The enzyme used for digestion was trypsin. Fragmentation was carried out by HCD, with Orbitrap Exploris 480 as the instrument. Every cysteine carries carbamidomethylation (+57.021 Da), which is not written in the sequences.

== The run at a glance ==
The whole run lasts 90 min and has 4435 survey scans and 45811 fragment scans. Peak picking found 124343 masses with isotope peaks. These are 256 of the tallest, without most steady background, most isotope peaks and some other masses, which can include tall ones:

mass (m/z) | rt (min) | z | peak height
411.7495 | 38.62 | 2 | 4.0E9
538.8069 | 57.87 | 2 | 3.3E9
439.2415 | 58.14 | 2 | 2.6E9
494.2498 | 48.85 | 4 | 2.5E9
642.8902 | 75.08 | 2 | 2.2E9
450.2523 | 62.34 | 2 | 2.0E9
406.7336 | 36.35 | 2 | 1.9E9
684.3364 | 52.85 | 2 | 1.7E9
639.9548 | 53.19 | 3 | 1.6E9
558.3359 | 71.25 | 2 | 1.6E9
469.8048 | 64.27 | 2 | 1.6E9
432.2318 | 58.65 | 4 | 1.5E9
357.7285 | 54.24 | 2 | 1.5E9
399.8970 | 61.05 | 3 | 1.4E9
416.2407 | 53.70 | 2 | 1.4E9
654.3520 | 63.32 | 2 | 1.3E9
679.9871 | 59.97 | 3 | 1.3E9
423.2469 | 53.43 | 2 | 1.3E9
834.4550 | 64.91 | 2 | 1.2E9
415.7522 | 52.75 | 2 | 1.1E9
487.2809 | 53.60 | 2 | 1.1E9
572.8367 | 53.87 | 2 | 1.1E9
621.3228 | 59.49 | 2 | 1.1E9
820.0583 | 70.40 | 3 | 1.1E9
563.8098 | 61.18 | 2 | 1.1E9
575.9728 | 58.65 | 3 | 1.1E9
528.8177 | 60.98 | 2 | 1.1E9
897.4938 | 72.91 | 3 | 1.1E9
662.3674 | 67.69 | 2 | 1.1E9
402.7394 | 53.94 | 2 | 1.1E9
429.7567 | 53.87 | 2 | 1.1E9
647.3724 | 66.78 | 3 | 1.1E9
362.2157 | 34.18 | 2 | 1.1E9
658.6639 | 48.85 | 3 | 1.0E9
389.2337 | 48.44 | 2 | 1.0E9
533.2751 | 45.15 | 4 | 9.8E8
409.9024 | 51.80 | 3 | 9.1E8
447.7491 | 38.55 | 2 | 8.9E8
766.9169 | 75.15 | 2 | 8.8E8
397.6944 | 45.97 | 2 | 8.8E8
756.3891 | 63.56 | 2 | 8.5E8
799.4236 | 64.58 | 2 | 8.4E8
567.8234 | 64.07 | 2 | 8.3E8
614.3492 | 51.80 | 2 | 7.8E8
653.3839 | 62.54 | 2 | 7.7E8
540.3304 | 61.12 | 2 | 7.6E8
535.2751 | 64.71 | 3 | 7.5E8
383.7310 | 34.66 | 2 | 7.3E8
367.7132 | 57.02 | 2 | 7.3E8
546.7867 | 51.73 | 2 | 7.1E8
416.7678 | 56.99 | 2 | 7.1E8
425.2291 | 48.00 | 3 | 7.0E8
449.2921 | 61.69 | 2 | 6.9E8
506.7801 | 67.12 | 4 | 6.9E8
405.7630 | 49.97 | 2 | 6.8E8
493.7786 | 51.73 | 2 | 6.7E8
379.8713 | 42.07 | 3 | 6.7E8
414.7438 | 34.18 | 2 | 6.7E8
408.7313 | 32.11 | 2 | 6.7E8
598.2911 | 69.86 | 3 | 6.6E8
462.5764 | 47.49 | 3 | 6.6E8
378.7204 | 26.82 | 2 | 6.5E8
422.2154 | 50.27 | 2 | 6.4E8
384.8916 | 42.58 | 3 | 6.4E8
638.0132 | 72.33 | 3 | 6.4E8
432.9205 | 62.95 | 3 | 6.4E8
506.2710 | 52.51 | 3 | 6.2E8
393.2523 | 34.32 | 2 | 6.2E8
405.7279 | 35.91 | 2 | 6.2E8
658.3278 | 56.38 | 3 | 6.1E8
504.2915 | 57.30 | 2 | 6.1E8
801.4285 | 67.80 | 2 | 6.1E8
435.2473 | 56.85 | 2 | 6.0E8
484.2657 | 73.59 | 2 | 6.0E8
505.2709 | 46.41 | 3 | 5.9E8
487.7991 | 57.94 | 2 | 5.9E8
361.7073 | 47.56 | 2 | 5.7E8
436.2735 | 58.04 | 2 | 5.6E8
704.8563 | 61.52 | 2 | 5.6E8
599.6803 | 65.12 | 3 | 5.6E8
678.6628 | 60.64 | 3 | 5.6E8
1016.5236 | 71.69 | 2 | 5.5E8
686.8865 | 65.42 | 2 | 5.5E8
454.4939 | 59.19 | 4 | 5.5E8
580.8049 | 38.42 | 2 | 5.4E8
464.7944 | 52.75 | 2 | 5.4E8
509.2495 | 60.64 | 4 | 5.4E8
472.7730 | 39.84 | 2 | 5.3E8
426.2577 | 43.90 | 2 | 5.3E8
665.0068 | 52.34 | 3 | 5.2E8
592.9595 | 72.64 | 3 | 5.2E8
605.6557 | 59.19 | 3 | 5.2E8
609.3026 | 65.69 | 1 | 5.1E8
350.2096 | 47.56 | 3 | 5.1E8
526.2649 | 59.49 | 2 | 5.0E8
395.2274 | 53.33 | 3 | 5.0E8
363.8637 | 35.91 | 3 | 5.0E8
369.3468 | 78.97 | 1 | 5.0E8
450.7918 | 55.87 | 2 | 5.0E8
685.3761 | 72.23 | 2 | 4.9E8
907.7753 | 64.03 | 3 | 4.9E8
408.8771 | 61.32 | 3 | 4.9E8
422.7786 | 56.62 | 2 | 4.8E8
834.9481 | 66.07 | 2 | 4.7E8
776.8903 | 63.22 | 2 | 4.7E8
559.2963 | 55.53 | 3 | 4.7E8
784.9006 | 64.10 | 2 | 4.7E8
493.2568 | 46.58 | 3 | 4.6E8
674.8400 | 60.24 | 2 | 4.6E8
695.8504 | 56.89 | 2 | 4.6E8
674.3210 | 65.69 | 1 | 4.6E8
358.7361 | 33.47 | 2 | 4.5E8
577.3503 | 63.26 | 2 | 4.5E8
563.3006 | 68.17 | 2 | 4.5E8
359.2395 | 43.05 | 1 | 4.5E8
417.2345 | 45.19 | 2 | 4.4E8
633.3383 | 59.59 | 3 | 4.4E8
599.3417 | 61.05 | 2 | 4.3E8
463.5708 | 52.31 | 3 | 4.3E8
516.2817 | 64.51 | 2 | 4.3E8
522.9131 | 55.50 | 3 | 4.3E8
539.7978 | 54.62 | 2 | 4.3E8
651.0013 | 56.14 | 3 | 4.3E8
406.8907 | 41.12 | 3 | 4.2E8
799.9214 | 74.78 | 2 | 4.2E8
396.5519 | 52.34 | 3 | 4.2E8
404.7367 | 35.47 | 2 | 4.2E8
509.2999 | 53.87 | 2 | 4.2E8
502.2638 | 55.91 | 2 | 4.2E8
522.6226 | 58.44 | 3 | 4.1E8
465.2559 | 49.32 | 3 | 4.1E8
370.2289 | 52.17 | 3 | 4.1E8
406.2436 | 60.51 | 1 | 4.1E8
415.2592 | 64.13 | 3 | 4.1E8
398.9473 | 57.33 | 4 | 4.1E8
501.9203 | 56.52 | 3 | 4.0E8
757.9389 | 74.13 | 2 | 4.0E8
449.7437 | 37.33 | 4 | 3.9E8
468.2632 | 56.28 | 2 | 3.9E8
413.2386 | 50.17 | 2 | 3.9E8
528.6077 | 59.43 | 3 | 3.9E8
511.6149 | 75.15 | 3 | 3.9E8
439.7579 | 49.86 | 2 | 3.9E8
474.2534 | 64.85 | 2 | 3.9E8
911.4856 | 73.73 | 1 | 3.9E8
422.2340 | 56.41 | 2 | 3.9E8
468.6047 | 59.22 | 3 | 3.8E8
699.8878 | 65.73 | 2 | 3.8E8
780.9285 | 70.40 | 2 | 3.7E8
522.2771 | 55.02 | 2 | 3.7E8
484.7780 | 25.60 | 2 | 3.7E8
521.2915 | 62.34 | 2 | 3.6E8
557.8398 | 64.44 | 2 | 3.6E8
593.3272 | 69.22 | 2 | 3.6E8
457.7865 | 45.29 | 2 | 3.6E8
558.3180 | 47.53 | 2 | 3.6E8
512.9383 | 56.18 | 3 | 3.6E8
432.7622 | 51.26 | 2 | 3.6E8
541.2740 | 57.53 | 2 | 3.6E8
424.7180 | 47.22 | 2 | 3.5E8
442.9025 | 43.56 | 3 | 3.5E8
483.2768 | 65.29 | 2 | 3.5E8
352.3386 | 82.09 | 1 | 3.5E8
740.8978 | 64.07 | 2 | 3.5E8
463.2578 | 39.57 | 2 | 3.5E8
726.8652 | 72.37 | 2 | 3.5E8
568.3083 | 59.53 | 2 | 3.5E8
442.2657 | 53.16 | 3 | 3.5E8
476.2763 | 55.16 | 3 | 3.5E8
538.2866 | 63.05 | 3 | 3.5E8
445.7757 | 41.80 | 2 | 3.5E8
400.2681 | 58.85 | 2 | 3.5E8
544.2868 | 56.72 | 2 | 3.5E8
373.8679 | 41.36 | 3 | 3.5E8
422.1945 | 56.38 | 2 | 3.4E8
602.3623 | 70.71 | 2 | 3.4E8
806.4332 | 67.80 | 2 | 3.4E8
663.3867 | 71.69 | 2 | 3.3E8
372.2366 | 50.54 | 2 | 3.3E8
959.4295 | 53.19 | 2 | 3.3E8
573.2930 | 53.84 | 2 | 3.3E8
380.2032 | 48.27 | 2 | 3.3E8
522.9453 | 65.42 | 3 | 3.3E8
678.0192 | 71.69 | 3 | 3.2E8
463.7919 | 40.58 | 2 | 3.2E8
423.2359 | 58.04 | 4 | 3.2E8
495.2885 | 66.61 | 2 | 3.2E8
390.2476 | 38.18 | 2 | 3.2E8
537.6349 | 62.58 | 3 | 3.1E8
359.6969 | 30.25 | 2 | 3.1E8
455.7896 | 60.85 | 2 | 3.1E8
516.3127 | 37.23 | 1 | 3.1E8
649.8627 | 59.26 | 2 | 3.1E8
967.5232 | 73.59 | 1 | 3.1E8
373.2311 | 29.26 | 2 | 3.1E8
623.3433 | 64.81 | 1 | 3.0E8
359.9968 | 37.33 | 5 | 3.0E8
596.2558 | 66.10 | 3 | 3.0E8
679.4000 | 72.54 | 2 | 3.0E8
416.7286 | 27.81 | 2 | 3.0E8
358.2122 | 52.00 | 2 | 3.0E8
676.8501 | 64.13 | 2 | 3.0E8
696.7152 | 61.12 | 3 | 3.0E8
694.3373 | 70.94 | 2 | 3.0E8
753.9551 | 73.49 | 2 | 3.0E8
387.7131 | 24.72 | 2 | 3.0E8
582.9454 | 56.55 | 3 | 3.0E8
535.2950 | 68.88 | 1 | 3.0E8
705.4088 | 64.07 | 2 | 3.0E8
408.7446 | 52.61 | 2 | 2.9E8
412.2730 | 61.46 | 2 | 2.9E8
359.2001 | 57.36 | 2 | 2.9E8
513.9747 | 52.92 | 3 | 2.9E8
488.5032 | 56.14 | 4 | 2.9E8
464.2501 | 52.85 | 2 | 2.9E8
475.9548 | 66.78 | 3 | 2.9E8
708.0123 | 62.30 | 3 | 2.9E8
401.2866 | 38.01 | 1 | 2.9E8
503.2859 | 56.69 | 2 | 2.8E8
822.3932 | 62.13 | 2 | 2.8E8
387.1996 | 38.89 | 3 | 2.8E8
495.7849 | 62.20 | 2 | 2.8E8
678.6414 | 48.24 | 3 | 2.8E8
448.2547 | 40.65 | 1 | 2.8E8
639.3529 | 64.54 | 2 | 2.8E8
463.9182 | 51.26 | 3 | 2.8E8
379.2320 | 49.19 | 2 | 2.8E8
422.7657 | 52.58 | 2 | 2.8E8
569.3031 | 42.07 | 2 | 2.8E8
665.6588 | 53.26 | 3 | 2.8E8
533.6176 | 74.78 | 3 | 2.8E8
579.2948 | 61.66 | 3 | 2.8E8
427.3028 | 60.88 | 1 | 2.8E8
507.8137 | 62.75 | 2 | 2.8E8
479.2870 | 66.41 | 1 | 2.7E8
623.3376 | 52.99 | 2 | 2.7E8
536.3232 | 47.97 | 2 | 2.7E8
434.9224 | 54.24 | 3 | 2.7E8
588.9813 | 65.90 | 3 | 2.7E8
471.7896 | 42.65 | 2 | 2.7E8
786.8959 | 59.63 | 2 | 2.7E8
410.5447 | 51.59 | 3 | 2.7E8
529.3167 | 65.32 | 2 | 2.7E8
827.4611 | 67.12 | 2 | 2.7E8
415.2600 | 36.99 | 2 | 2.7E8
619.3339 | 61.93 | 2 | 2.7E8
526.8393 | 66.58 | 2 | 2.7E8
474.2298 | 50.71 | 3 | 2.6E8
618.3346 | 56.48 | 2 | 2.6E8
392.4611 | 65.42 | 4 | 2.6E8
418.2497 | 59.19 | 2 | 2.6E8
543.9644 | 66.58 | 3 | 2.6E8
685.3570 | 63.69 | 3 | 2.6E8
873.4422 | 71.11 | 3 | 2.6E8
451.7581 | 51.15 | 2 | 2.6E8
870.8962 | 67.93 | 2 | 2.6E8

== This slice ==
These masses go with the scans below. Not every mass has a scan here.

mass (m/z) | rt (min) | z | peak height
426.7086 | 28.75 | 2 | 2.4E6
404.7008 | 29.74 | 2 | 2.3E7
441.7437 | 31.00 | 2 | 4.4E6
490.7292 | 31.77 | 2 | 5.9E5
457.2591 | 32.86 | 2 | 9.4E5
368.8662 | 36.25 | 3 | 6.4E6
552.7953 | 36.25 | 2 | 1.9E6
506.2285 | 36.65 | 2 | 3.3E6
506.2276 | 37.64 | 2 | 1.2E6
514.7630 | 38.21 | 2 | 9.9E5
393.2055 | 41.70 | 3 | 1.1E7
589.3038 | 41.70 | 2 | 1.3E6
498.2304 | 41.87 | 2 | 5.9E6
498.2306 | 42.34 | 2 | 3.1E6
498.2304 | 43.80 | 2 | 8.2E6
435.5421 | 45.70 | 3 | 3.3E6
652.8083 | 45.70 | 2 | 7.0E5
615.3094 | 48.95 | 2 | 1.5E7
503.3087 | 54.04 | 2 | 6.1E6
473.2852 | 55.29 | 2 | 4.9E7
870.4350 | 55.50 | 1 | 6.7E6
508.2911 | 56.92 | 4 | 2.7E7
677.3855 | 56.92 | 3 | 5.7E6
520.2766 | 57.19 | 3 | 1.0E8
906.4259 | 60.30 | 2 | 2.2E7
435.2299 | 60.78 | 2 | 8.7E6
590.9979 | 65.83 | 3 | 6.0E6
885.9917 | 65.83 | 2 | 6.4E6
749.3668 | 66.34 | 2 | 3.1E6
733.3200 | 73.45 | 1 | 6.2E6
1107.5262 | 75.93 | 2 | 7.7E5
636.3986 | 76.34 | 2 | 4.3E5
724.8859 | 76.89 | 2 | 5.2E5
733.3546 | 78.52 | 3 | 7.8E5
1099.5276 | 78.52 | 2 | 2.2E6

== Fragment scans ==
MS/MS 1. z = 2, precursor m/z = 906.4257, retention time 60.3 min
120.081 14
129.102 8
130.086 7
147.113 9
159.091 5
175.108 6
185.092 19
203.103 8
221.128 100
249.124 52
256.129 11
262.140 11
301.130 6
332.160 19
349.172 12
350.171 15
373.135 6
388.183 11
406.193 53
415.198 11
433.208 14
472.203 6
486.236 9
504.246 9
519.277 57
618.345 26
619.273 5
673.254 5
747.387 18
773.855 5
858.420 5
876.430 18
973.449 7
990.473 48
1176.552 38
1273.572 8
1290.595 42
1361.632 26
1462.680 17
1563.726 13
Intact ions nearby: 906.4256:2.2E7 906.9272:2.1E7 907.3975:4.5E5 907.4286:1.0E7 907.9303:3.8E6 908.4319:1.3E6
Peak identities: 147.113 y1 +K | 262.140 y2 +D | 349.172 y3 +S | 406.193 y4 +G | 519.277 y5 +L | 618.345 y6 +V | 747.387 y7 +E | 876.430 y8 +E | 990.473 y9 +N | 1176.552 y10 +W | 1290.595 y11 +N | 1361.632 y12 +A | 1462.680 y13 +T | 1563.726 y14 +T | 249.124 b2 +TF | 350.171 b3 +T | 129.102 y1-18 | 130.086 y1-17 | 388.183 y4-18 | 858.420 y8-18 | 973.449 y9-17 | 1273.572 y11-17 | 773.855 y14-17^2 | 332.160 b3-18 | 433.208 b4-18 | 504.246 b5-18 | 619.273 b6-17 | 221.128 a2 | 175.108 TT-28 internal | 185.092 TT-18 internal | 203.103 TT internal | 301.130 NW internal | 373.135 NEE internal | 472.203 NEEV internal | 120.081 imm(F) | 159.091 imm(W)
Candidate sequences: {"TFTTANWNEEVLGSDK": "99%"}

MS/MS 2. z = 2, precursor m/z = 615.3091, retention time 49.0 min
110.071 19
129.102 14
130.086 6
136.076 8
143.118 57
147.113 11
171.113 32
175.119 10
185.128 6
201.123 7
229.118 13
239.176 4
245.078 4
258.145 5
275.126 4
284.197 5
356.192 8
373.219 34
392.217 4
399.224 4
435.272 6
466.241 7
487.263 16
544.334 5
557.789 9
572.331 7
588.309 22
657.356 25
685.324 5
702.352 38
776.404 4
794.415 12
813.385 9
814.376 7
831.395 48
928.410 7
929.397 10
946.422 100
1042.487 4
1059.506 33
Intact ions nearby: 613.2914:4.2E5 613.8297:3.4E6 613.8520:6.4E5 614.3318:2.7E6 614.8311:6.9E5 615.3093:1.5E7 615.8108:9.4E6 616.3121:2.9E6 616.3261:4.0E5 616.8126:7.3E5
Peak identities: 175.119 y1 +R | 373.219 y3 +PT | 487.263 y4 +N | 588.309 y5 +T | 702.352 y6 +N | 831.395 y7 +E | 946.422 y8 +D | 1059.506 y9 +L | 171.113 b2 +GL | 284.197 b3 +L | 399.224 b4 +D | 356.192 y3-17 | 685.324 y6-17 | 813.385 y7-18 | 814.376 y7-17 | 928.410 y8-18 | 929.397 y8-17 | 1042.487 y9-17 | 143.118 a2 | 201.123 LD-28 internal | 229.118 LD internal | 245.078 DE internal
Candidate sequences: {"GLLDENTNPTR": "99%"}

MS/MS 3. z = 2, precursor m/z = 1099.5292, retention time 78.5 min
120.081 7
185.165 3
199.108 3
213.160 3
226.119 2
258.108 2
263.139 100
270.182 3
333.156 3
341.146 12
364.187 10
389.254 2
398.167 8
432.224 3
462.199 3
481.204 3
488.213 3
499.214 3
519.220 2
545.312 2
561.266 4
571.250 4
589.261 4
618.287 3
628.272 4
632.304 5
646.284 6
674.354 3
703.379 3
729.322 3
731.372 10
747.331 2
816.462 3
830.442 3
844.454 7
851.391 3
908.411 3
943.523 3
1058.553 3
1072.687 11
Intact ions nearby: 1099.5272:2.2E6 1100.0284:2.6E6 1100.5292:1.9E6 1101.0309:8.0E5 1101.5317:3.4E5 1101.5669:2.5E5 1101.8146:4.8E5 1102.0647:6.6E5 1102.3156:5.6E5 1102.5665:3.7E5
Peak identities: 263.139 y2 +PF | 364.187 y3 +T | 851.391 y8 | 908.411 y9 +G | 213.160 b2 +IV | 270.182 b3 +G | 545.312 b5 +FQ | 674.354 b6 +E | 731.372 b7 +G | 844.454 b8 +I | 943.523 b9 +V | 1058.553 b10 +D | 185.165 a2 | 703.379 a7 | 816.462 a8 | 199.108 TP internal | 226.119 PGA internal | 258.108 QE internal | 333.156 GFQ internal | 341.146 PGAD internal | 432.224 VGFQ internal | 462.199 GFQE internal | 488.213 PGADF internal | 589.261 PGADFT internal | 120.081 imm(F)
Candidate sequences: {"IVGFQEGIVDMTGPGADFTPF": "99%"}

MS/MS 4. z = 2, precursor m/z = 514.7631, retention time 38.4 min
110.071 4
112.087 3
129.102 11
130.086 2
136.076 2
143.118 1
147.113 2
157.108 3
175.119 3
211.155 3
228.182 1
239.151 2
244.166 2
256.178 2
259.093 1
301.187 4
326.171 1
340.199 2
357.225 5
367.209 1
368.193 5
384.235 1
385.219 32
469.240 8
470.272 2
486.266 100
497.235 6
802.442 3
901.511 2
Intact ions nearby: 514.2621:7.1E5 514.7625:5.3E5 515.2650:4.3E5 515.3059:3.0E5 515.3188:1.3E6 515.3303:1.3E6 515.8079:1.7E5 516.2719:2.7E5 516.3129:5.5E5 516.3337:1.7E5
Peak identities: 147.113 y1 +K | 129.102 y1-18 | 130.086 y1-17 | 143.118 a2 | 110.071 imm(H)
Candidate sequences: {"GIM[+15.9949]AHIDAGK": "45%"}

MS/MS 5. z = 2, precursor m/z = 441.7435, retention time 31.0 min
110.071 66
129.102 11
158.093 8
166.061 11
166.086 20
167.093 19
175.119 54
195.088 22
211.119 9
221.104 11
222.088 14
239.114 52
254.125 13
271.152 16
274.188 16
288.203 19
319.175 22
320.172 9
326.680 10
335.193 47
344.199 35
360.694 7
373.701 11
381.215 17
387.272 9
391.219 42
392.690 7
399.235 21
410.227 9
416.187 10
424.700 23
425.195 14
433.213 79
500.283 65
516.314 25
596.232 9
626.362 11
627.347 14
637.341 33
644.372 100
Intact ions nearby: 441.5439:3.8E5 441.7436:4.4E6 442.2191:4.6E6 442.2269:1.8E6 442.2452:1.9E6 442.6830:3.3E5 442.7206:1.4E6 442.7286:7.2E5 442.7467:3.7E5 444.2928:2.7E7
Peak identities: 175.119 y1 +R | 288.203 y2 +L | 387.272 y3 +V | 516.314 y4 +E | 644.372 y5 +Q | 391.219 y6^2 +H | 239.114 b2 +TH | 158.093 y1-17 | 626.362 y5-18 | 627.347 y5-17 | 221.104 b2-18 | 211.119 a2 | 110.071 imm(H)
Candidate sequences: {"THQEVLR": "99%"}

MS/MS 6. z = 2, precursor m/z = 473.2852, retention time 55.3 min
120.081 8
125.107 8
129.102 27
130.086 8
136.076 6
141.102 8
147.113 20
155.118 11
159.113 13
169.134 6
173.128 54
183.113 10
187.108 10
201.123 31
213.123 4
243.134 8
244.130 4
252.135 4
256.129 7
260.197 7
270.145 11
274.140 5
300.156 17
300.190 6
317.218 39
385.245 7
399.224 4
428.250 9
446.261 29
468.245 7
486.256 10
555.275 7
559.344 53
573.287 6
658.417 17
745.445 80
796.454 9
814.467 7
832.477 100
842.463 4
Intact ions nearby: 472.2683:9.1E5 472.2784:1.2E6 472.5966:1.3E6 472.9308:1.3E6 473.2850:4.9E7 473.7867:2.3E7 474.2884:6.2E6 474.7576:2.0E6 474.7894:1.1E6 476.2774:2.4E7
Peak identities: 147.113 y1 +K | 260.197 y2 +I | 317.218 y3 +G | 446.261 y4 +E | 559.344 y5 +L | 658.417 y6 +V | 745.445 y7 +S | 832.477 y8 +S | 201.123 b2 +LS | 129.102 y1-18 | 130.086 y1-17 | 300.190 y3-17 | 428.250 y4-18 | 814.467 y8-18 | 183.113 b2-18 | 270.145 b3-18 | 173.128 a2 | 159.113 SV-28 internal | 187.108 SV internal | 243.134 LE internal | 256.129 SSV-18 internal | 274.140 SSV internal | 300.156 LEG internal | 399.224 VLEG internal
Candidate sequences: {"LSSVLEGIK": "99%"}

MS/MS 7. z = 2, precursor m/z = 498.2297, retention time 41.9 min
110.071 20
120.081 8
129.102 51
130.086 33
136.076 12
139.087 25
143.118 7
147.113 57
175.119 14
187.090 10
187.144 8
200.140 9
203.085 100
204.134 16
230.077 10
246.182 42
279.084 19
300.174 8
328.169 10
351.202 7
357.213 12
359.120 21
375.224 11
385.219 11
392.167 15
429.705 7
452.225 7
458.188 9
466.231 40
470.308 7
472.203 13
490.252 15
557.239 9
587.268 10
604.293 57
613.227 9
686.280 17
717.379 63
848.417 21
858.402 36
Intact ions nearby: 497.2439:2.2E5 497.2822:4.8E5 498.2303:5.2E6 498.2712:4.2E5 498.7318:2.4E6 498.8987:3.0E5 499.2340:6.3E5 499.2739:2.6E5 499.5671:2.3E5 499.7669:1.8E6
Peak identities: 147.113 y1 +K | 246.182 y2 +V | 375.224 y3 +E | 490.252 y4 +D | 604.293 y5 +N | 717.379 y6 +I | 848.417 y7 +M | 279.084 b2 +M[+15.9949]M | 392.167 b3 +I | 129.102 y1-18 | 130.086 y1-17 | 357.213 y3-18 | 587.268 y5-17 | 328.169 b3-64 | 557.239 b5-64 | 686.280 b6-64 | 466.231 precursor-64^2 | 230.077 ND internal | 359.120 NDE internal | 458.188 NDEV internal | 472.203 INDE internal
Candidate sequences: {"M[+15.9949]MINDEVK": "98%"}

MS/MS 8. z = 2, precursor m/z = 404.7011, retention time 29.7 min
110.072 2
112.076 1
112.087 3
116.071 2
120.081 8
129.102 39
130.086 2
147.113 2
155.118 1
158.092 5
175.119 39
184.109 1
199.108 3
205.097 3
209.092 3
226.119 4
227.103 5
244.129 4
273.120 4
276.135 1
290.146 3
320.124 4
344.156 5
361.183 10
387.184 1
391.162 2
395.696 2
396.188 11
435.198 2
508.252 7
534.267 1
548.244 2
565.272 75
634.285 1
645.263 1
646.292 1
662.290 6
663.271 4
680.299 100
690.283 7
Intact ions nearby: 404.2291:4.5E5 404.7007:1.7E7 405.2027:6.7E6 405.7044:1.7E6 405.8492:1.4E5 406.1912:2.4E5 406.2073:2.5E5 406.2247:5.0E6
Peak identities: 175.119 y1 +R | 290.146 y2 +D | 361.183 y3 +A | 508.252 y4 +F | 565.272 y5 +G | 680.299 y6 +D | 244.129 b2 +KD | 634.285 b6 | 158.092 y1-17 | 273.120 y2-17 | 344.156 y3-17 | 548.244 y5-17 | 662.290 y6-18 | 663.271 y6-17 | 226.119 b2-18 | 227.103 b2-17 | 395.696 precursor-18^2 | 396.188 precursor-17^2 | 205.097 GF internal | 276.135 GFA internal | 320.124 DGF internal | 391.162 DGFA internal | 112.087 imm(R-17) | 120.081 imm(F)
Candidate sequences: {"KDGFADR": "99%"}

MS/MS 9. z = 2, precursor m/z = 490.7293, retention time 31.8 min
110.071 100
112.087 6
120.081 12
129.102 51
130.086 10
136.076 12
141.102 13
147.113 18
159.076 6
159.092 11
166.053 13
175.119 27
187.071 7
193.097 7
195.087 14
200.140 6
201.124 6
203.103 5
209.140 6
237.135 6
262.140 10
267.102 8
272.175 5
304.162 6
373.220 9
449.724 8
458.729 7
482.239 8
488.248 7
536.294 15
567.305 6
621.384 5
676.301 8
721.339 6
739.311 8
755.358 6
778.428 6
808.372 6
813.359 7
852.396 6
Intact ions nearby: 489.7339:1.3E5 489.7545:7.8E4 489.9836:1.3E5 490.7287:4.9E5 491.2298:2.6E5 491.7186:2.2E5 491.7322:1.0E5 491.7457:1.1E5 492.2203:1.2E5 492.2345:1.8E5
Peak identities: 166.053 y1 +M[+15.9949] | 267.102 y2 +T | 195.087 b2 +HG | 203.103 y2-64 | 567.305 b5-18 | 458.729 precursor-64^2 | 110.071 imm(H) | 136.076 imm(Y)
Candidate sequences: {"HGYKVETM[+15.9949]": "35%"}

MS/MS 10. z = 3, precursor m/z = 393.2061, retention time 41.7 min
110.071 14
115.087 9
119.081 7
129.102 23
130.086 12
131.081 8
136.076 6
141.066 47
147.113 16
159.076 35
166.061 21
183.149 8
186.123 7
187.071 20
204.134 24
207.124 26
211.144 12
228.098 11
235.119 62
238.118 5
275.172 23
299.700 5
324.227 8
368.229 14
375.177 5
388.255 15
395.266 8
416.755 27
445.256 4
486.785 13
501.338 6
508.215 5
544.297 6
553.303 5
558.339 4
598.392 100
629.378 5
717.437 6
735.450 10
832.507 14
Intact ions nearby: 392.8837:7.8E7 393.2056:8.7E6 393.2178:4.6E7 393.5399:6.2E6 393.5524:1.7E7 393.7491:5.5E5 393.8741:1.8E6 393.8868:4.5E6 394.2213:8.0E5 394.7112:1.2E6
Peak identities: 147.113 y1 +K | 129.102 y1-18 | 130.086 y1-17 | 110.071 imm(H) | 136.076 imm(Y)
Candidate sequences: {"TQPHIYAGYK": "60%"}

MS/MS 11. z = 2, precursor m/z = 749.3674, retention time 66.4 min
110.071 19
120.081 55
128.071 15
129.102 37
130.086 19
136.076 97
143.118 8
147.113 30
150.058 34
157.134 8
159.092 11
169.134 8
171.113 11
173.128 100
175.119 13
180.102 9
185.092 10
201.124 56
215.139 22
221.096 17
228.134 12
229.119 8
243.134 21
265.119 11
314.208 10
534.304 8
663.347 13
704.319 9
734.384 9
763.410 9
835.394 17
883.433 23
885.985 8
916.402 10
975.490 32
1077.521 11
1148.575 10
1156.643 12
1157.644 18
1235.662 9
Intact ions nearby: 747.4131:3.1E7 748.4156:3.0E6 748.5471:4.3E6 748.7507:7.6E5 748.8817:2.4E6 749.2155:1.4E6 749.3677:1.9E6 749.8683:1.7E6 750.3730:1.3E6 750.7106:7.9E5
Peak identities: 150.058 y1 +M | 221.096 y2 +A | 883.433 y8 | 201.124 b2 +SI | 314.208 b3 +L | 173.128 a2 | 534.304 PHSVL internal | 663.347 PHSVLE internal | 110.071 imm(H)
Candidate sequences: {"SILEGDPHSVLEAM": "75%"}

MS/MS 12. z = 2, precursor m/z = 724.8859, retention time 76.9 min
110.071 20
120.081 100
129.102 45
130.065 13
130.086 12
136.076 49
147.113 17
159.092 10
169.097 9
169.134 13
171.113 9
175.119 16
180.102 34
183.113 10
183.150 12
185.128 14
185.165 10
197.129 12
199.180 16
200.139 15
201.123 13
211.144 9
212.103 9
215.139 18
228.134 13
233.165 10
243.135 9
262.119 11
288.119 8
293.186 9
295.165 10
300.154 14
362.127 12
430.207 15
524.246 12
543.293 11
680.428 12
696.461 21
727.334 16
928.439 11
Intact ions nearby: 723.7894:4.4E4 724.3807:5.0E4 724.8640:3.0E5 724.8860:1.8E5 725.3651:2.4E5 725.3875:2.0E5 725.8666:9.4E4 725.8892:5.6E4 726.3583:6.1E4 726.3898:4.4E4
Peak identities: -
Candidate sequences: unidentified

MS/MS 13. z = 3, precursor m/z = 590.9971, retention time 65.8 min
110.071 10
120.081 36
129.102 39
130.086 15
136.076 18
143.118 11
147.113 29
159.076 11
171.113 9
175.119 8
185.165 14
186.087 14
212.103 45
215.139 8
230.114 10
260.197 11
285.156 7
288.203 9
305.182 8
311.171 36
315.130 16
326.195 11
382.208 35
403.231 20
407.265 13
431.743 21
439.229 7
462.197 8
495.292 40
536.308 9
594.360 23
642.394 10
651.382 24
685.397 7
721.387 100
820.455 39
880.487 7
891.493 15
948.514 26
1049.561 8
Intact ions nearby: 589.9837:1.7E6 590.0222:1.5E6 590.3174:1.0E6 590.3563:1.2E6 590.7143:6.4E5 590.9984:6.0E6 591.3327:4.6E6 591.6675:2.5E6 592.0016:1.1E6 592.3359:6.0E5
Peak identities: 147.113 y1 +K | 260.197 y2 +L | 407.265 y3 +F | 536.308 y4 +E | 721.387 y6 +GQ | 820.455 y7 +V | 891.493 y8 +A | 948.514 y9 +G | 1049.561 y10 +T | 212.103 b2 +PN | 311.171 b3 +V | 382.208 b4 +A | 495.292 b5 +I | 594.360 b6 +V | 651.382 b7 +G | 880.487 b10 +ATG | 129.102 y1-18 | 130.086 y1-17 | 143.118 VA-28 internal | 159.076 TG internal | 171.113 VA internal | 186.087 GQ internal | 230.114 GAT internal | 285.156 NVA internal | 315.130 GQE internal | 462.197 GQEF internal | 120.081 imm(F)
Candidate sequences: {"PNVAIVGATGAVGQEFLK": "99%"}

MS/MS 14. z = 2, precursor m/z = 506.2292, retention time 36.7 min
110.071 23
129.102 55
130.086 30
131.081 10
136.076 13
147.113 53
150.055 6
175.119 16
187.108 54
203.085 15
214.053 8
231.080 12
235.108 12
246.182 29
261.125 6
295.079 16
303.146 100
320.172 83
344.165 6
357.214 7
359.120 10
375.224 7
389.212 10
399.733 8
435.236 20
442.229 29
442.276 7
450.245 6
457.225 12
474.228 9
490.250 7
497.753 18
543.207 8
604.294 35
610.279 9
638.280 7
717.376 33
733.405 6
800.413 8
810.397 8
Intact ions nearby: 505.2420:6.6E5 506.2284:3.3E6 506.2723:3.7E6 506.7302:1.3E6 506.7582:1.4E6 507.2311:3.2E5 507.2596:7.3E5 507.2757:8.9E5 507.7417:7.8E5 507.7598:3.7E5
Against scan 7, the neutral mass is about 16.00 Da heavier. Recurring here: that scan's y1, y2, y3, y4, y5 and y6. Moved by the same mass: scan 7's b2 to 295.079.
Peak identities: 147.113 y1 +K | 246.182 y2 +V | 375.224 y3 +E | 490.250 y4 +D | 604.294 y5 +N | 717.376 y6 +I | 295.079 b2 +M[+15.9949]M[+15.9949] | 129.102 y1-18 | 130.086 y1-17 | 357.214 y3-18 | 800.413 y7-64 | 231.080 b2-64 | 344.165 b3-64 | 474.228 precursor-64^2 | 359.120 NDE internal
Candidate sequences: {"M[+15.9949]M[+15.9949]INDEVK": "99%"}

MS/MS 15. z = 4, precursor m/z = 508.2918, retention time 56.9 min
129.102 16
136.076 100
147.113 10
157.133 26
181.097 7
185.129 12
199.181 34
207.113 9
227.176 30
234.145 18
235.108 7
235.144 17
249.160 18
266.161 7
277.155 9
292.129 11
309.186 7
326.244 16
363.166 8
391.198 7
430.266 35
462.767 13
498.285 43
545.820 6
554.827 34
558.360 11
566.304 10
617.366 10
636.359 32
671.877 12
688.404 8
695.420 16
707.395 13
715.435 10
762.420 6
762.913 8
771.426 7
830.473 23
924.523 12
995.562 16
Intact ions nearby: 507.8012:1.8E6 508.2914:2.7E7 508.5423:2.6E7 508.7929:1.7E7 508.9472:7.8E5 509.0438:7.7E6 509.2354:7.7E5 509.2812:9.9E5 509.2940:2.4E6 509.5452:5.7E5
Peak identities: 147.113 y1 +K | 234.145 y2 +S | 430.266 y4 +PV | 558.360 y5 +K | 695.420 y6 +H | 924.523 y8 +TQ | 462.767 y8^2 | 995.562 y9 +A | 498.285 y9^2 | 554.827 y10^2 +L | 636.359 y11^2 +Y | 671.877 y12^2 +A | 707.395 y13^2 +A | 771.426 y14^2 +Q | 227.176 b2 +LL | 326.244 b3 +V | 617.366 b5 +YQ | 688.404 b6 +A | 129.102 y1-18 | 545.820 y10-18^2 | 762.420 y14-18^2 | 762.913 y14-17^2 | 199.181 a2 | 157.133 LA-28 internal | 185.129 LA internal | 207.113 AY-28 internal | 235.108 AY internal | 249.160 YL-28 internal | 266.161 HK internal | 277.155 YL internal | 292.129 YQ internal | 363.166 YQA internal | 391.198 VYQ internal | 136.076 imm(Y)
Candidate sequences: {"LLVYQAAYLATQHKPVSK": "99%"}

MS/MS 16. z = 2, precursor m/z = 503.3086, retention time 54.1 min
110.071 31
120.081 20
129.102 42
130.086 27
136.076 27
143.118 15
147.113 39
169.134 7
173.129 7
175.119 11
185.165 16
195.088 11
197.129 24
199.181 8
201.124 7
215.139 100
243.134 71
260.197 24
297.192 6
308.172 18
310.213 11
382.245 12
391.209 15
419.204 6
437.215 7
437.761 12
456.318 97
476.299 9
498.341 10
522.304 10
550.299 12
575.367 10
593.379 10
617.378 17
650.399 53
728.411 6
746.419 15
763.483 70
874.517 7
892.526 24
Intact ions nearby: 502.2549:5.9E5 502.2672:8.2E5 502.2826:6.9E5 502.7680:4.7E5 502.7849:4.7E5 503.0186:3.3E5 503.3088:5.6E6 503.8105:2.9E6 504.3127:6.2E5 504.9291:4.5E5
Peak identities: 147.113 y1 +K | 260.197 y2 +I | 456.318 y4 +PV | 593.379 y5 +H | 297.192 y5^2 | 650.399 y6 +G | 763.483 y7 +I | 382.245 y7^2 | 892.526 y8 +E | 243.134 b2 +LE | 550.299 b5 +IGH | 746.419 b7 +PV | 129.102 y1-18 | 130.086 y1-17 | 874.517 y8-18 | 437.761 y8-18^2 | 728.411 b7-18 | 215.139 a2 | 522.304 a5 | 169.134 PV-28 internal | 195.088 GH internal | 197.129 PV internal | 308.172 IGH internal | 310.213 PVI internal | 391.209 GHPV internal | 437.215 EIGH internal | 110.071 imm(H)
Candidate sequences: {"LEIGHPVIK": "99%"}

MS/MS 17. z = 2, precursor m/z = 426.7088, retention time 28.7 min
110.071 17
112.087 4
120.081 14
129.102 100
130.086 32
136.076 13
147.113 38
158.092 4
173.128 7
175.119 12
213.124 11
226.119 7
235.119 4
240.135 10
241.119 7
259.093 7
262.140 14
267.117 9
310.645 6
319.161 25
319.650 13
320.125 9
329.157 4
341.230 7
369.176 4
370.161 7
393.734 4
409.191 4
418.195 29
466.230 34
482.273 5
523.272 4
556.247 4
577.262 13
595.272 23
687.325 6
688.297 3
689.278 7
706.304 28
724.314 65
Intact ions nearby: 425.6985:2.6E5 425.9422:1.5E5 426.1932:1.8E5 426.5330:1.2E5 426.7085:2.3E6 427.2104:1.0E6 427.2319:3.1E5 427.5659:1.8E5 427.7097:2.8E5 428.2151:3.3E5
Peak identities: 147.113 y1 +K | 262.140 y2 +D | 319.161 y3 +G | 466.230 y4 +F | 595.272 y5 +E | 724.314 y6 +E | 706.304 b6 | 129.102 y1-18 | 130.086 y1-17 | 577.262 y5-18 | 240.135 b2-18 | 241.119 b2-17 | 369.176 b3-18 | 370.161 b3-17 | 688.297 b6-18 | 689.278 b6-17 | 418.195 precursor-17^2 | 259.093 EE internal | 320.125 FGD internal | 120.081 imm(F)
Candidate sequences: {"KEEFGDK": "99%"}

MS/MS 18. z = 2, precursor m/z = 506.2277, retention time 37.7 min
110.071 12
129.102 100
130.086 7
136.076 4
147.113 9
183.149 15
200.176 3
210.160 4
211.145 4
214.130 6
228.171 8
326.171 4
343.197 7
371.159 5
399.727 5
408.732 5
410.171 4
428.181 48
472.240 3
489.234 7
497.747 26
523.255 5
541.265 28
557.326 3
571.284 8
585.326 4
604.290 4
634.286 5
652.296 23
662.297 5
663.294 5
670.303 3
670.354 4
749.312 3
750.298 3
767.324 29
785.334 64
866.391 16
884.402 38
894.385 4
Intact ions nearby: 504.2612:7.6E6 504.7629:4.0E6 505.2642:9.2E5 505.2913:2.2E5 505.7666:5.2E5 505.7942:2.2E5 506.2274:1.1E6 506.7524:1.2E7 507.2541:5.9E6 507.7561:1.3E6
Peak identities: 147.113 y1 +K | 604.290 y5 | 129.102 y1-18 | 130.086 y1-17 | 228.171 y2-18 | 472.240 y4-18
Candidate sequences: {"M[+15.9949]M[+15.9949]INDEVK": "90%"}

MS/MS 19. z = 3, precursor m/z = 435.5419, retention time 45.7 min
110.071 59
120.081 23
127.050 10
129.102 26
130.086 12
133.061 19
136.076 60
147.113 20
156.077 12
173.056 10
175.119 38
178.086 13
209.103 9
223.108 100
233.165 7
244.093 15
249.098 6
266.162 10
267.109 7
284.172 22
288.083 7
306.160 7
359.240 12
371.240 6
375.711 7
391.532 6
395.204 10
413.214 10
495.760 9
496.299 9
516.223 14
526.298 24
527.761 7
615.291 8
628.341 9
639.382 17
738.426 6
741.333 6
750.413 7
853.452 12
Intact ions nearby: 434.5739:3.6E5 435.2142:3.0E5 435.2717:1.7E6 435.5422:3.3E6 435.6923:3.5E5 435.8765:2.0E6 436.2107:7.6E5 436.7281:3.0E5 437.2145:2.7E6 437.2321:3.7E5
Peak identities: 147.113 y1 +K | 284.172 y2 +H | 413.214 y3 +E | 526.298 y4 +L | 639.382 y5 +L | 527.761 y9^2 | 129.102 y1-18 | 130.086 y1-17 | 266.162 y2-18 | 395.204 y3-18 | 750.413 y6-17 | 375.711 y6-17^2 | 223.108 a2 | 173.056 GD internal | 244.093 DQ internal | 249.098 EH-18 internal | 267.109 EH internal | 288.083 GDD internal | 110.071 imm(H) | 136.076 imm(Y)
Candidate sequences: {"SYGDDQLLEHK": "99%"}

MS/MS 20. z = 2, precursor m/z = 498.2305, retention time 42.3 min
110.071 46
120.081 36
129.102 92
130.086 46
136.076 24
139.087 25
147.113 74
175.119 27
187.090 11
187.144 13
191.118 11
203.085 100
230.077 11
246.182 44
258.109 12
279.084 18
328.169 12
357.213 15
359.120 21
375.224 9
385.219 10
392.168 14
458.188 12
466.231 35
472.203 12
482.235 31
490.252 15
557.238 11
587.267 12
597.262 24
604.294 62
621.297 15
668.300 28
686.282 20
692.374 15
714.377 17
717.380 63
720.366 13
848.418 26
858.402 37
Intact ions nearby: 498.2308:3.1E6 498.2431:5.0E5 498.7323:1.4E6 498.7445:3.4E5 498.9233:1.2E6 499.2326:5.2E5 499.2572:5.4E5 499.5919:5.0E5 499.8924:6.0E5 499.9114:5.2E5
The same precursor as scan 7 and at about the same time. The peaks in common include that scan's b3, y1, y2, y3, y4, y5, y6 and y7.
Peak identities: 147.113 y1 +K | 246.182 y2 +V | 375.224 y3 +E | 490.252 y4 +D | 604.294 y5 +N | 717.380 y6 +I | 848.418 y7 +M | 279.084 b2 +M[+15.9949]M | 392.168 b3 +I | 129.102 y1-18 | 130.086 y1-17 | 357.213 y3-18 | 587.267 y5-17 | 328.169 b3-64 | 557.238 b5-64 | 686.282 b6-64 | 466.231 precursor-64^2 | 359.120 NDE internal | 458.188 NDEV internal | 472.203 INDE internal
Candidate sequences: {"M[+15.9949]MINDEVK": "98%"}
Looks chimeric with: KLAQESGIADSGYR, charge 3, m/z 498.92; its peaks: 175.119 y1 | 482.235 y4 | 597.262 y5 | 668.300 y6 | 714.377 b7

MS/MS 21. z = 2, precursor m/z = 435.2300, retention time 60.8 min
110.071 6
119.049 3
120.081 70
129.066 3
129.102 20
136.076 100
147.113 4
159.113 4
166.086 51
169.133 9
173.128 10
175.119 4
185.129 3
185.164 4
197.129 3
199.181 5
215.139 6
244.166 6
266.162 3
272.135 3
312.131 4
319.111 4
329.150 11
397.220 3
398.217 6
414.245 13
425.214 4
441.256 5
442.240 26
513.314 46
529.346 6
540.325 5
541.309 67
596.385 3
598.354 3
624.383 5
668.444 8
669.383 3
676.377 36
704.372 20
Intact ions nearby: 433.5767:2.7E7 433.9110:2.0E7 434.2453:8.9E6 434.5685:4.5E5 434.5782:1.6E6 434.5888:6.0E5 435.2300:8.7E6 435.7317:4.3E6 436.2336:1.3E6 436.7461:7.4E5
Peak identities: 166.086 y1 +F | 329.150 y2 +Y | 272.135 b2 +DR | 442.240 b4 +GI | 541.309 b5 +V | 704.372 b6 +Y | 312.131 b3-17 | 425.214 b4-17 | 414.245 a4 | 513.314 a5 | 676.377 a6 | 120.081 imm(F) | 136.076 imm(Y)
Candidate sequences: {"DRGIVYF": "85%"}

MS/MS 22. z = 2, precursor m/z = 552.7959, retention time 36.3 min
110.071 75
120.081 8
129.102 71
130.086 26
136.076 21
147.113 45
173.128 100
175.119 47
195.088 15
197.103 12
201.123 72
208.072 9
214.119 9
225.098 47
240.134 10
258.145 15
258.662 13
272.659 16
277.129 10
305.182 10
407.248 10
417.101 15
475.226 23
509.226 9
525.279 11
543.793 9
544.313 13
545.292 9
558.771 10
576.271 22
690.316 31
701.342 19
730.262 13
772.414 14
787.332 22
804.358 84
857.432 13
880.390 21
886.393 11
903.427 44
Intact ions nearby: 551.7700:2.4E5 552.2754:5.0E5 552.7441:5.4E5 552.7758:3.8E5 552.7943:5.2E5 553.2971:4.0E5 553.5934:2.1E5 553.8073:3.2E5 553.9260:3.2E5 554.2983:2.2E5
Peak identities: 147.113 y1 +K | 305.182 y3 +GT | 701.342 b6 | 857.432 b8 +VG | 129.102 y1-18 | 130.086 y1-17 | 543.793 precursor-18^2
Candidate sequences: {"LREGMNVGTK": "90%"}

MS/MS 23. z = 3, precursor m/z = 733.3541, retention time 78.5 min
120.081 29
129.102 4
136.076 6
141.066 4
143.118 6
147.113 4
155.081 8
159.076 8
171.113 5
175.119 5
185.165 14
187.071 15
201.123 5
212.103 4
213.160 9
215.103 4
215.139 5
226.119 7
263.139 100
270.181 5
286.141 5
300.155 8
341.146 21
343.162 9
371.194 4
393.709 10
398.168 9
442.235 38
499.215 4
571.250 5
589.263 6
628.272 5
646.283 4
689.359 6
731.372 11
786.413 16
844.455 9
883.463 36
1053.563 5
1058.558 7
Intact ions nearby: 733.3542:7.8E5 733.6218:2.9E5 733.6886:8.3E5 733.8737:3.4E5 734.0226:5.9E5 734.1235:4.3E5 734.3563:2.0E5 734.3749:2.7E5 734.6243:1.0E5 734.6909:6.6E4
Same neutral mass as scan 3, at another charge and at about the same time. Recurring here: that scan's b2, b3, b7, b8, b10 and y2.
Peak identities: 263.139 y2 +PF | 213.160 b2 +IV | 270.181 b3 +G | 731.372 b7 | 844.455 b8 +I | 1058.558 b10 +VD | 185.165 a2 | 212.103 GPG internal | 226.119 PGA internal | 300.155 EGI internal | 341.146 PGAD internal | 589.263 PGADFT internal | 120.081 imm(F)
Candidate sequences: {"IVGFQEGIVDMTGPGADFTPF": "90%"}

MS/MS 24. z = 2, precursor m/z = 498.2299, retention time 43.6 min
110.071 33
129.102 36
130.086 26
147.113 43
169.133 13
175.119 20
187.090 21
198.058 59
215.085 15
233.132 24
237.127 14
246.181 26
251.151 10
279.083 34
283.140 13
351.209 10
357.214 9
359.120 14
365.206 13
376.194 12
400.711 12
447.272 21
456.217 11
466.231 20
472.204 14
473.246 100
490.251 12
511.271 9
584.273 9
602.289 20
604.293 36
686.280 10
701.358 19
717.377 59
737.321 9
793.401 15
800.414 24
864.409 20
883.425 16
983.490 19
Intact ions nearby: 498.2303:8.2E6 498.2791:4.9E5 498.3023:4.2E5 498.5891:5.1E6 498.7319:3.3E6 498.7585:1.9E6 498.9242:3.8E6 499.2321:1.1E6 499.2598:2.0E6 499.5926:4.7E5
Same precursor as scan 7, but 2 min later. A modification may sit on another residue here, which would move the fragments between the two sites. The peaks in common include scan 7's b2, y1, y2, y4, y5 and y6.
Peak identities: 147.113 y1 +K | 246.181 y2 +V | 490.251 y4 +DE | 604.293 y5 +N | 717.377 y6 +I | 864.409 y7 +M[+15.9949] | 279.083 b2 +MM[+15.9949] | 129.102 y1-18 | 130.086 y1-17 | 357.214 y3-18 | 800.414 y7-64 | 215.085 b2-64 | 686.280 b6-64 | 466.231 precursor-64^2 | 359.120 NDE internal | 472.204 INDE internal
Candidate sequences: {"MM[+15.9949]INDEVK": "80%", "M[+15.9949]MINDEVK": "20%"}
Looks chimeric with: M[+15.9949]IIHPGQVEPSNR, charge 3, m/z 498.59; its peaks: 175.119 y1 | 376.194 y3 | 473.246 y4 | 511.271 b4 | 602.289 y5 | 701.358 y6 | 793.401 b7 | 983.490 y9

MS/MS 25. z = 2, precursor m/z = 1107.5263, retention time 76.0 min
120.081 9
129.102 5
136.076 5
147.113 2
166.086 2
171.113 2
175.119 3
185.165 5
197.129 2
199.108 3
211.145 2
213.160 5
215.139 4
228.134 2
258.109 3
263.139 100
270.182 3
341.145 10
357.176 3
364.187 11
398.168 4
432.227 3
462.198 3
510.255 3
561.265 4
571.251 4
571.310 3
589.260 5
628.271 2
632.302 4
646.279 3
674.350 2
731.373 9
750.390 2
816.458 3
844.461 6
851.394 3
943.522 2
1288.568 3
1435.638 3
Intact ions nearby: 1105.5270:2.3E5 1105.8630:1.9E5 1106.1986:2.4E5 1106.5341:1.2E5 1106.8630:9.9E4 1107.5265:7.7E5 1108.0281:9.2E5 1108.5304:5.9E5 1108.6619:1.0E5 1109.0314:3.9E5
Relative to scan 3, this peptide measures about 15.99 Da heavier. Shared peaks include scan 3's b3, b6, b7, b8, b9, y2, y3 and y8.
Peak identities: 166.086 y1 +F | 263.139 y2 +P | 364.187 y3 +T | 851.394 y8 | 213.160 b2 +IV | 270.182 b3 +G | 674.350 b6 +FQE | 731.373 b7 +G | 844.461 b8 +I | 943.522 b9 +V | 185.165 a2 | 816.458 a8 | 171.113 GI internal | 199.108 TP internal | 258.109 QE internal | 341.145 PGAD internal | 432.227 VGFQ internal | 462.198 GFQE internal | 589.260 PGADFT internal | 120.081 imm(F)
Candidate sequences: {"IVGFQEGIVDM[+15.9949]TGPGADFTPF": "99%"}

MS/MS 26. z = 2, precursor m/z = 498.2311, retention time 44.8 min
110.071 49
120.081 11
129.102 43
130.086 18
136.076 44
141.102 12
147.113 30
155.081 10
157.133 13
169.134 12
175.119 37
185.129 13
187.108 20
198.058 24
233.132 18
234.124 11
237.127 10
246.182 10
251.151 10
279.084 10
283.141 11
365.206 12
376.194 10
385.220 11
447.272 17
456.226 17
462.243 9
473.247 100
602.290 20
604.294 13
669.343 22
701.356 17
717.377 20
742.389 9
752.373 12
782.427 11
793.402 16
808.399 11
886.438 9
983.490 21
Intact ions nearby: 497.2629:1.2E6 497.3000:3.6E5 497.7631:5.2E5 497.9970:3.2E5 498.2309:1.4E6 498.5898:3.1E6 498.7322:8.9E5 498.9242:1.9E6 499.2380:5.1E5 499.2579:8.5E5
Same precursor as scan 20, but 2 min later. The peaks in common include that scan's b2, y1, y2, y5 and y6.
Peak identities: 147.113 y1 +K | 246.182 y2 +V | 604.294 y5 +NDE | 717.377 y6 +I | 279.084 b2 +M[+15.9949]M | 129.102 y1-18 | 130.086 y1-17
Candidate sequences: {"M[+15.9949]MINDEVK": "60%", "MM[+15.9949]INDEVK": "30%"}
Looks chimeric with: M[+15.9949]IIHPGQVEPSNR, charge 3, m/z 498.59; its peaks: 175.119 y1 | 376.194 y3 | 473.247 y4 | 602.290 y5 | 701.356 y6 | 793.402 b7 | 886.438 y8 | 983.490 y9

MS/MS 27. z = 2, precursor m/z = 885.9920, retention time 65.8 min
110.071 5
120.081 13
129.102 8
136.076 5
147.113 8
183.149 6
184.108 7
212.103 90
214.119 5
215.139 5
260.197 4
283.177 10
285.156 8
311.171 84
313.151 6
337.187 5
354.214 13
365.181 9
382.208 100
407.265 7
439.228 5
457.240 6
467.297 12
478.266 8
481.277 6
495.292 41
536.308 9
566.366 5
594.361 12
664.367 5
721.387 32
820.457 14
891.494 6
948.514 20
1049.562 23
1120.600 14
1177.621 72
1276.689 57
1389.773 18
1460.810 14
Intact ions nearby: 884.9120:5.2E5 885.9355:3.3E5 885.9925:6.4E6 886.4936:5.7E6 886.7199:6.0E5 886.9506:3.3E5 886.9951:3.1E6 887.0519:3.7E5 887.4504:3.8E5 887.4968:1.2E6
The same neutral mass as scan 13, at another charge and at about the same time. Recurring here: that scan's y2, y3, y4, y6, y7, y8, y9 and y10.
Peak identities: 147.113 y1 +K | 260.197 y2 +L | 407.265 y3 +F | 536.308 y4 +E | 664.367 y5 +Q | 721.387 y6 +G | 820.457 y7 +V | 891.494 y8 +A | 948.514 y9 +G | 1049.562 y10 +T | 1120.600 y11 +A | 1177.621 y12 +G | 1276.689 y13 +V | 1389.773 y14 +I | 1460.810 y15 +A | 212.103 b2 +PN | 311.171 b3 +V | 382.208 b4 +A | 495.292 b5 +I | 594.361 b6 +V | 129.102 y1-18 | 365.181 b4-17 | 478.266 b5-17 | 184.108 a2 | 283.177 a3 | 354.214 a4 | 467.297 a5 | 566.366 a6 | 214.119 NV internal | 285.156 NVA internal | 120.081 imm(F)
Candidate sequences: {"PNVAIVGATGAVGQEFLK": "98%"}

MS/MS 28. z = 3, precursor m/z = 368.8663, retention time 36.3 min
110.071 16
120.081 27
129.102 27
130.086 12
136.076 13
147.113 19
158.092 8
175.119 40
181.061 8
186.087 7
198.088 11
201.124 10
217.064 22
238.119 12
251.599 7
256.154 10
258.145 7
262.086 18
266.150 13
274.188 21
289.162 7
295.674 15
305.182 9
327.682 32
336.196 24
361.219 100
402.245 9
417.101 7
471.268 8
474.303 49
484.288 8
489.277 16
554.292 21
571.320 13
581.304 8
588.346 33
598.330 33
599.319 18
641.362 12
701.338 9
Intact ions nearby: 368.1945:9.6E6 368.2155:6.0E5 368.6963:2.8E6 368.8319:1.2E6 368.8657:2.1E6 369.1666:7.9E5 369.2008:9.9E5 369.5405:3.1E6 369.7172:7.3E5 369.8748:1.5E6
The same neutral mass as scan 22, in a different charge state and at about the same time. Shared peaks include that scan's b6, y1 and y3.
Peak identities: 147.113 y1 +K | 305.182 y3 +GT | 701.338 b6 | 129.102 y1-18 | 130.086 y1-17
Candidate sequences: {"LREGMNVGTK": "90%"}

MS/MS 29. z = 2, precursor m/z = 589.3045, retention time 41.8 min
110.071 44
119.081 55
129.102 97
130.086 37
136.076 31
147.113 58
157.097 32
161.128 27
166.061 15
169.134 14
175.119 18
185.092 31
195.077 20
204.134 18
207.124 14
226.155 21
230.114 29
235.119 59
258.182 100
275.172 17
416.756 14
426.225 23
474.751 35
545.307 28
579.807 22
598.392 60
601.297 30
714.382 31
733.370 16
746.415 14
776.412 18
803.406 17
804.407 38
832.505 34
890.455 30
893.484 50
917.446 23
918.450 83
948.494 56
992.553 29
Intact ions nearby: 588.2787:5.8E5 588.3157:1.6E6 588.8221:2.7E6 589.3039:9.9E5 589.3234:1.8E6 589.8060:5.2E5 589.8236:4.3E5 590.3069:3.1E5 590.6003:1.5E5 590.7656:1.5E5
Peak identities: 147.113 y1 +K | 601.297 y5 | 714.382 y6 +I | 426.225 y7^2 +H | 948.494 y8 +P | 474.751 y8^2 | 230.114 b2 +TQ | 129.102 y1-18 | 130.086 y1-17 | 110.071 imm(H) | 136.076 imm(Y)
Candidate sequences: {"TQPHIYAGYK": "99%"}

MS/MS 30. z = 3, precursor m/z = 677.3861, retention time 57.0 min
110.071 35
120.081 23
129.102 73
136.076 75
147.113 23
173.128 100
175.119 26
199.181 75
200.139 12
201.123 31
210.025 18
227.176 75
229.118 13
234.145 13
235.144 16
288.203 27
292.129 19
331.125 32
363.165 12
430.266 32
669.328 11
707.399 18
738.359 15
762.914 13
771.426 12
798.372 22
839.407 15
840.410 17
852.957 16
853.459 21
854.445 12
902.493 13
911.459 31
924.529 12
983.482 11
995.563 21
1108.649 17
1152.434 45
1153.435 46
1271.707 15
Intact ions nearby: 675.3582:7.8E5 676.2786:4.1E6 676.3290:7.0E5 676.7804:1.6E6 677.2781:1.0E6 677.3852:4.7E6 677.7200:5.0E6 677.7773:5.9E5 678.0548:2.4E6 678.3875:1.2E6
The same neutral mass as scan 15, at another charge and at about the same time. Shared peaks include that scan's b2, y1, y2, y4, y8, y9, y13^2 and y14^2.
Peak identities: 147.113 y1 +K | 234.145 y2 +S | 430.266 y4 +PV | 924.529 y8 | 995.563 y9 +A | 1108.649 y10 +L | 1271.707 y11 +Y | 707.399 y13^2 +AA | 771.426 y14^2 +Q | 852.957 y15^2 +Y | 902.493 y16^2 +V | 227.176 b2 +LL | 129.102 y1-18 | 762.914 y14-17^2 | 199.181 a2 | 292.129 YQ internal | 363.165 YQA internal | 110.071 imm(H) | 136.076 imm(Y) | 853.459 y15^2 isotope
Candidate sequences: {"LLVYQAAYLATQHKPVSK": "99%"}

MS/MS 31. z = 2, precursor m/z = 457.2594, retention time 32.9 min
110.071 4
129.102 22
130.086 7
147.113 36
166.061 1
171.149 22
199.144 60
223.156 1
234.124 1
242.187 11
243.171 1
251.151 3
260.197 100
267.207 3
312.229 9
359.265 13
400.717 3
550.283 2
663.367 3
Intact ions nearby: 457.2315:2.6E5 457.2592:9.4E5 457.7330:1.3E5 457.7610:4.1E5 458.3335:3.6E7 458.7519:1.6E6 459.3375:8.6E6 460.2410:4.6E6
Peak identities: 147.113 y1 +K | 550.283 y5 | 663.367 y6 +L | 400.717 y7^2 +H | 251.151 b2 +LH | 129.102 y1-18 | 130.086 y1-17 | 223.156 a2 | 110.071 imm(H)
Candidate sequences: {"LHLSQTSK": "99%"}

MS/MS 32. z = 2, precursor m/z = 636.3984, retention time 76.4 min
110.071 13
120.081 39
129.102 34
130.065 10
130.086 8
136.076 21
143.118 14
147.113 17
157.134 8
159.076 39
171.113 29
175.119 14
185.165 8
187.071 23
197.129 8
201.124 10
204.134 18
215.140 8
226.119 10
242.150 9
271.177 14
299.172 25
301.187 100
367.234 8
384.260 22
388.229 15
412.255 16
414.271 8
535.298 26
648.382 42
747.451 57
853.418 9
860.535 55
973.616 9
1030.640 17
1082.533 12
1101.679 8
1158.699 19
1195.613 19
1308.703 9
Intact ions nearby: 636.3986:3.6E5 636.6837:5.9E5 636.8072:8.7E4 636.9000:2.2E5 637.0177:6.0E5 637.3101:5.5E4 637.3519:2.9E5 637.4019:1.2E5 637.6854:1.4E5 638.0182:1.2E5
Peak identities: 175.119 y1 +R | 388.229 y4 +GVG | 535.298 y5 +F | 648.382 y6 +L | 747.451 y7 +V | 860.535 y8 +L | 973.616 y9 +L | 1030.640 y10 +G | 1101.679 y11 +A | 1158.699 y12 +G | 171.113 b2 +IG | 242.150 b3 +A | 299.172 b4 +G | 412.255 b5 +L | 143.118 a2 | 271.177 a4 | 384.260 a5 | 120.081 imm(F)
Candidate sequences: {"IGAGLLVLFGVGR": "99%"}

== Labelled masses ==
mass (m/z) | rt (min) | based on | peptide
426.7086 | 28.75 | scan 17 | KEEFGDK
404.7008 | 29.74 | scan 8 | KDGFADR
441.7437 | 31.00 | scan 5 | THQEVLR
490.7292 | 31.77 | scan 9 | HGYKVETM[+15.9949] (only a guess)
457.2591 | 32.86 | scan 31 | LHLSQTSK
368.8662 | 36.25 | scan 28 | LREGMNVGTK
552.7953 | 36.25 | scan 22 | LREGMNVGTK
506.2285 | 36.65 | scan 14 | M[+15.9949]M[+15.9949]INDEVK
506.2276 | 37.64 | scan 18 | M[+15.9949]M[+15.9949]INDEVK
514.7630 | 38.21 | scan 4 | GIM[+15.9949]AHIDAGK (only a guess)
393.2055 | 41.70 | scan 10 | TQPHIYAGYK (uncertain)
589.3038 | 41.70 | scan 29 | TQPHIYAGYK
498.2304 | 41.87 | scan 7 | M[+15.9949]MINDEVK
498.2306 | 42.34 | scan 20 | M[+15.9949]MINDEVK
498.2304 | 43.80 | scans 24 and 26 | MM[+15.9949]INDEVK (site uncertain)
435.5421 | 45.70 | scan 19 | SYGDDQLLEHK
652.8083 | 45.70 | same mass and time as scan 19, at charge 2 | SYGDDQLLEHK
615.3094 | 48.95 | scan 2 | GLLDENTNPTR
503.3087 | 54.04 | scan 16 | LEIGHPVIK
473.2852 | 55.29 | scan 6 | LSSVLEGIK
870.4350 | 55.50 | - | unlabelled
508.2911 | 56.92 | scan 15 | LLVYQAAYLATQHKPVSK
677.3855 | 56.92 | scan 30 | LLVYQAAYLATQHKPVSK
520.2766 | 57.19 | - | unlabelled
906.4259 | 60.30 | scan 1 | TFTTANWNEEVLGSDK
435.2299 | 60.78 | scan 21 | DRGIVYF
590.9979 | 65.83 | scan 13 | PNVAIVGATGAVGQEFLK
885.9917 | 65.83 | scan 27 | PNVAIVGATGAVGQEFLK
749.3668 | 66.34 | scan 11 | SILEGDPHSVLEAM (uncertain)
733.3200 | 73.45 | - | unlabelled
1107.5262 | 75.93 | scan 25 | IVGFQEGIVDM[+15.9949]TGPGADFTPF
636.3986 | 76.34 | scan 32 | IGAGLLVLFGVGR
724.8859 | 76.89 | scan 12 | unlabelled
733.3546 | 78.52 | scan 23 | IVGFQEGIVDMTGPGADFTPF
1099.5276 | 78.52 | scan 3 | IVGFQEGIVDMTGPGADFTPF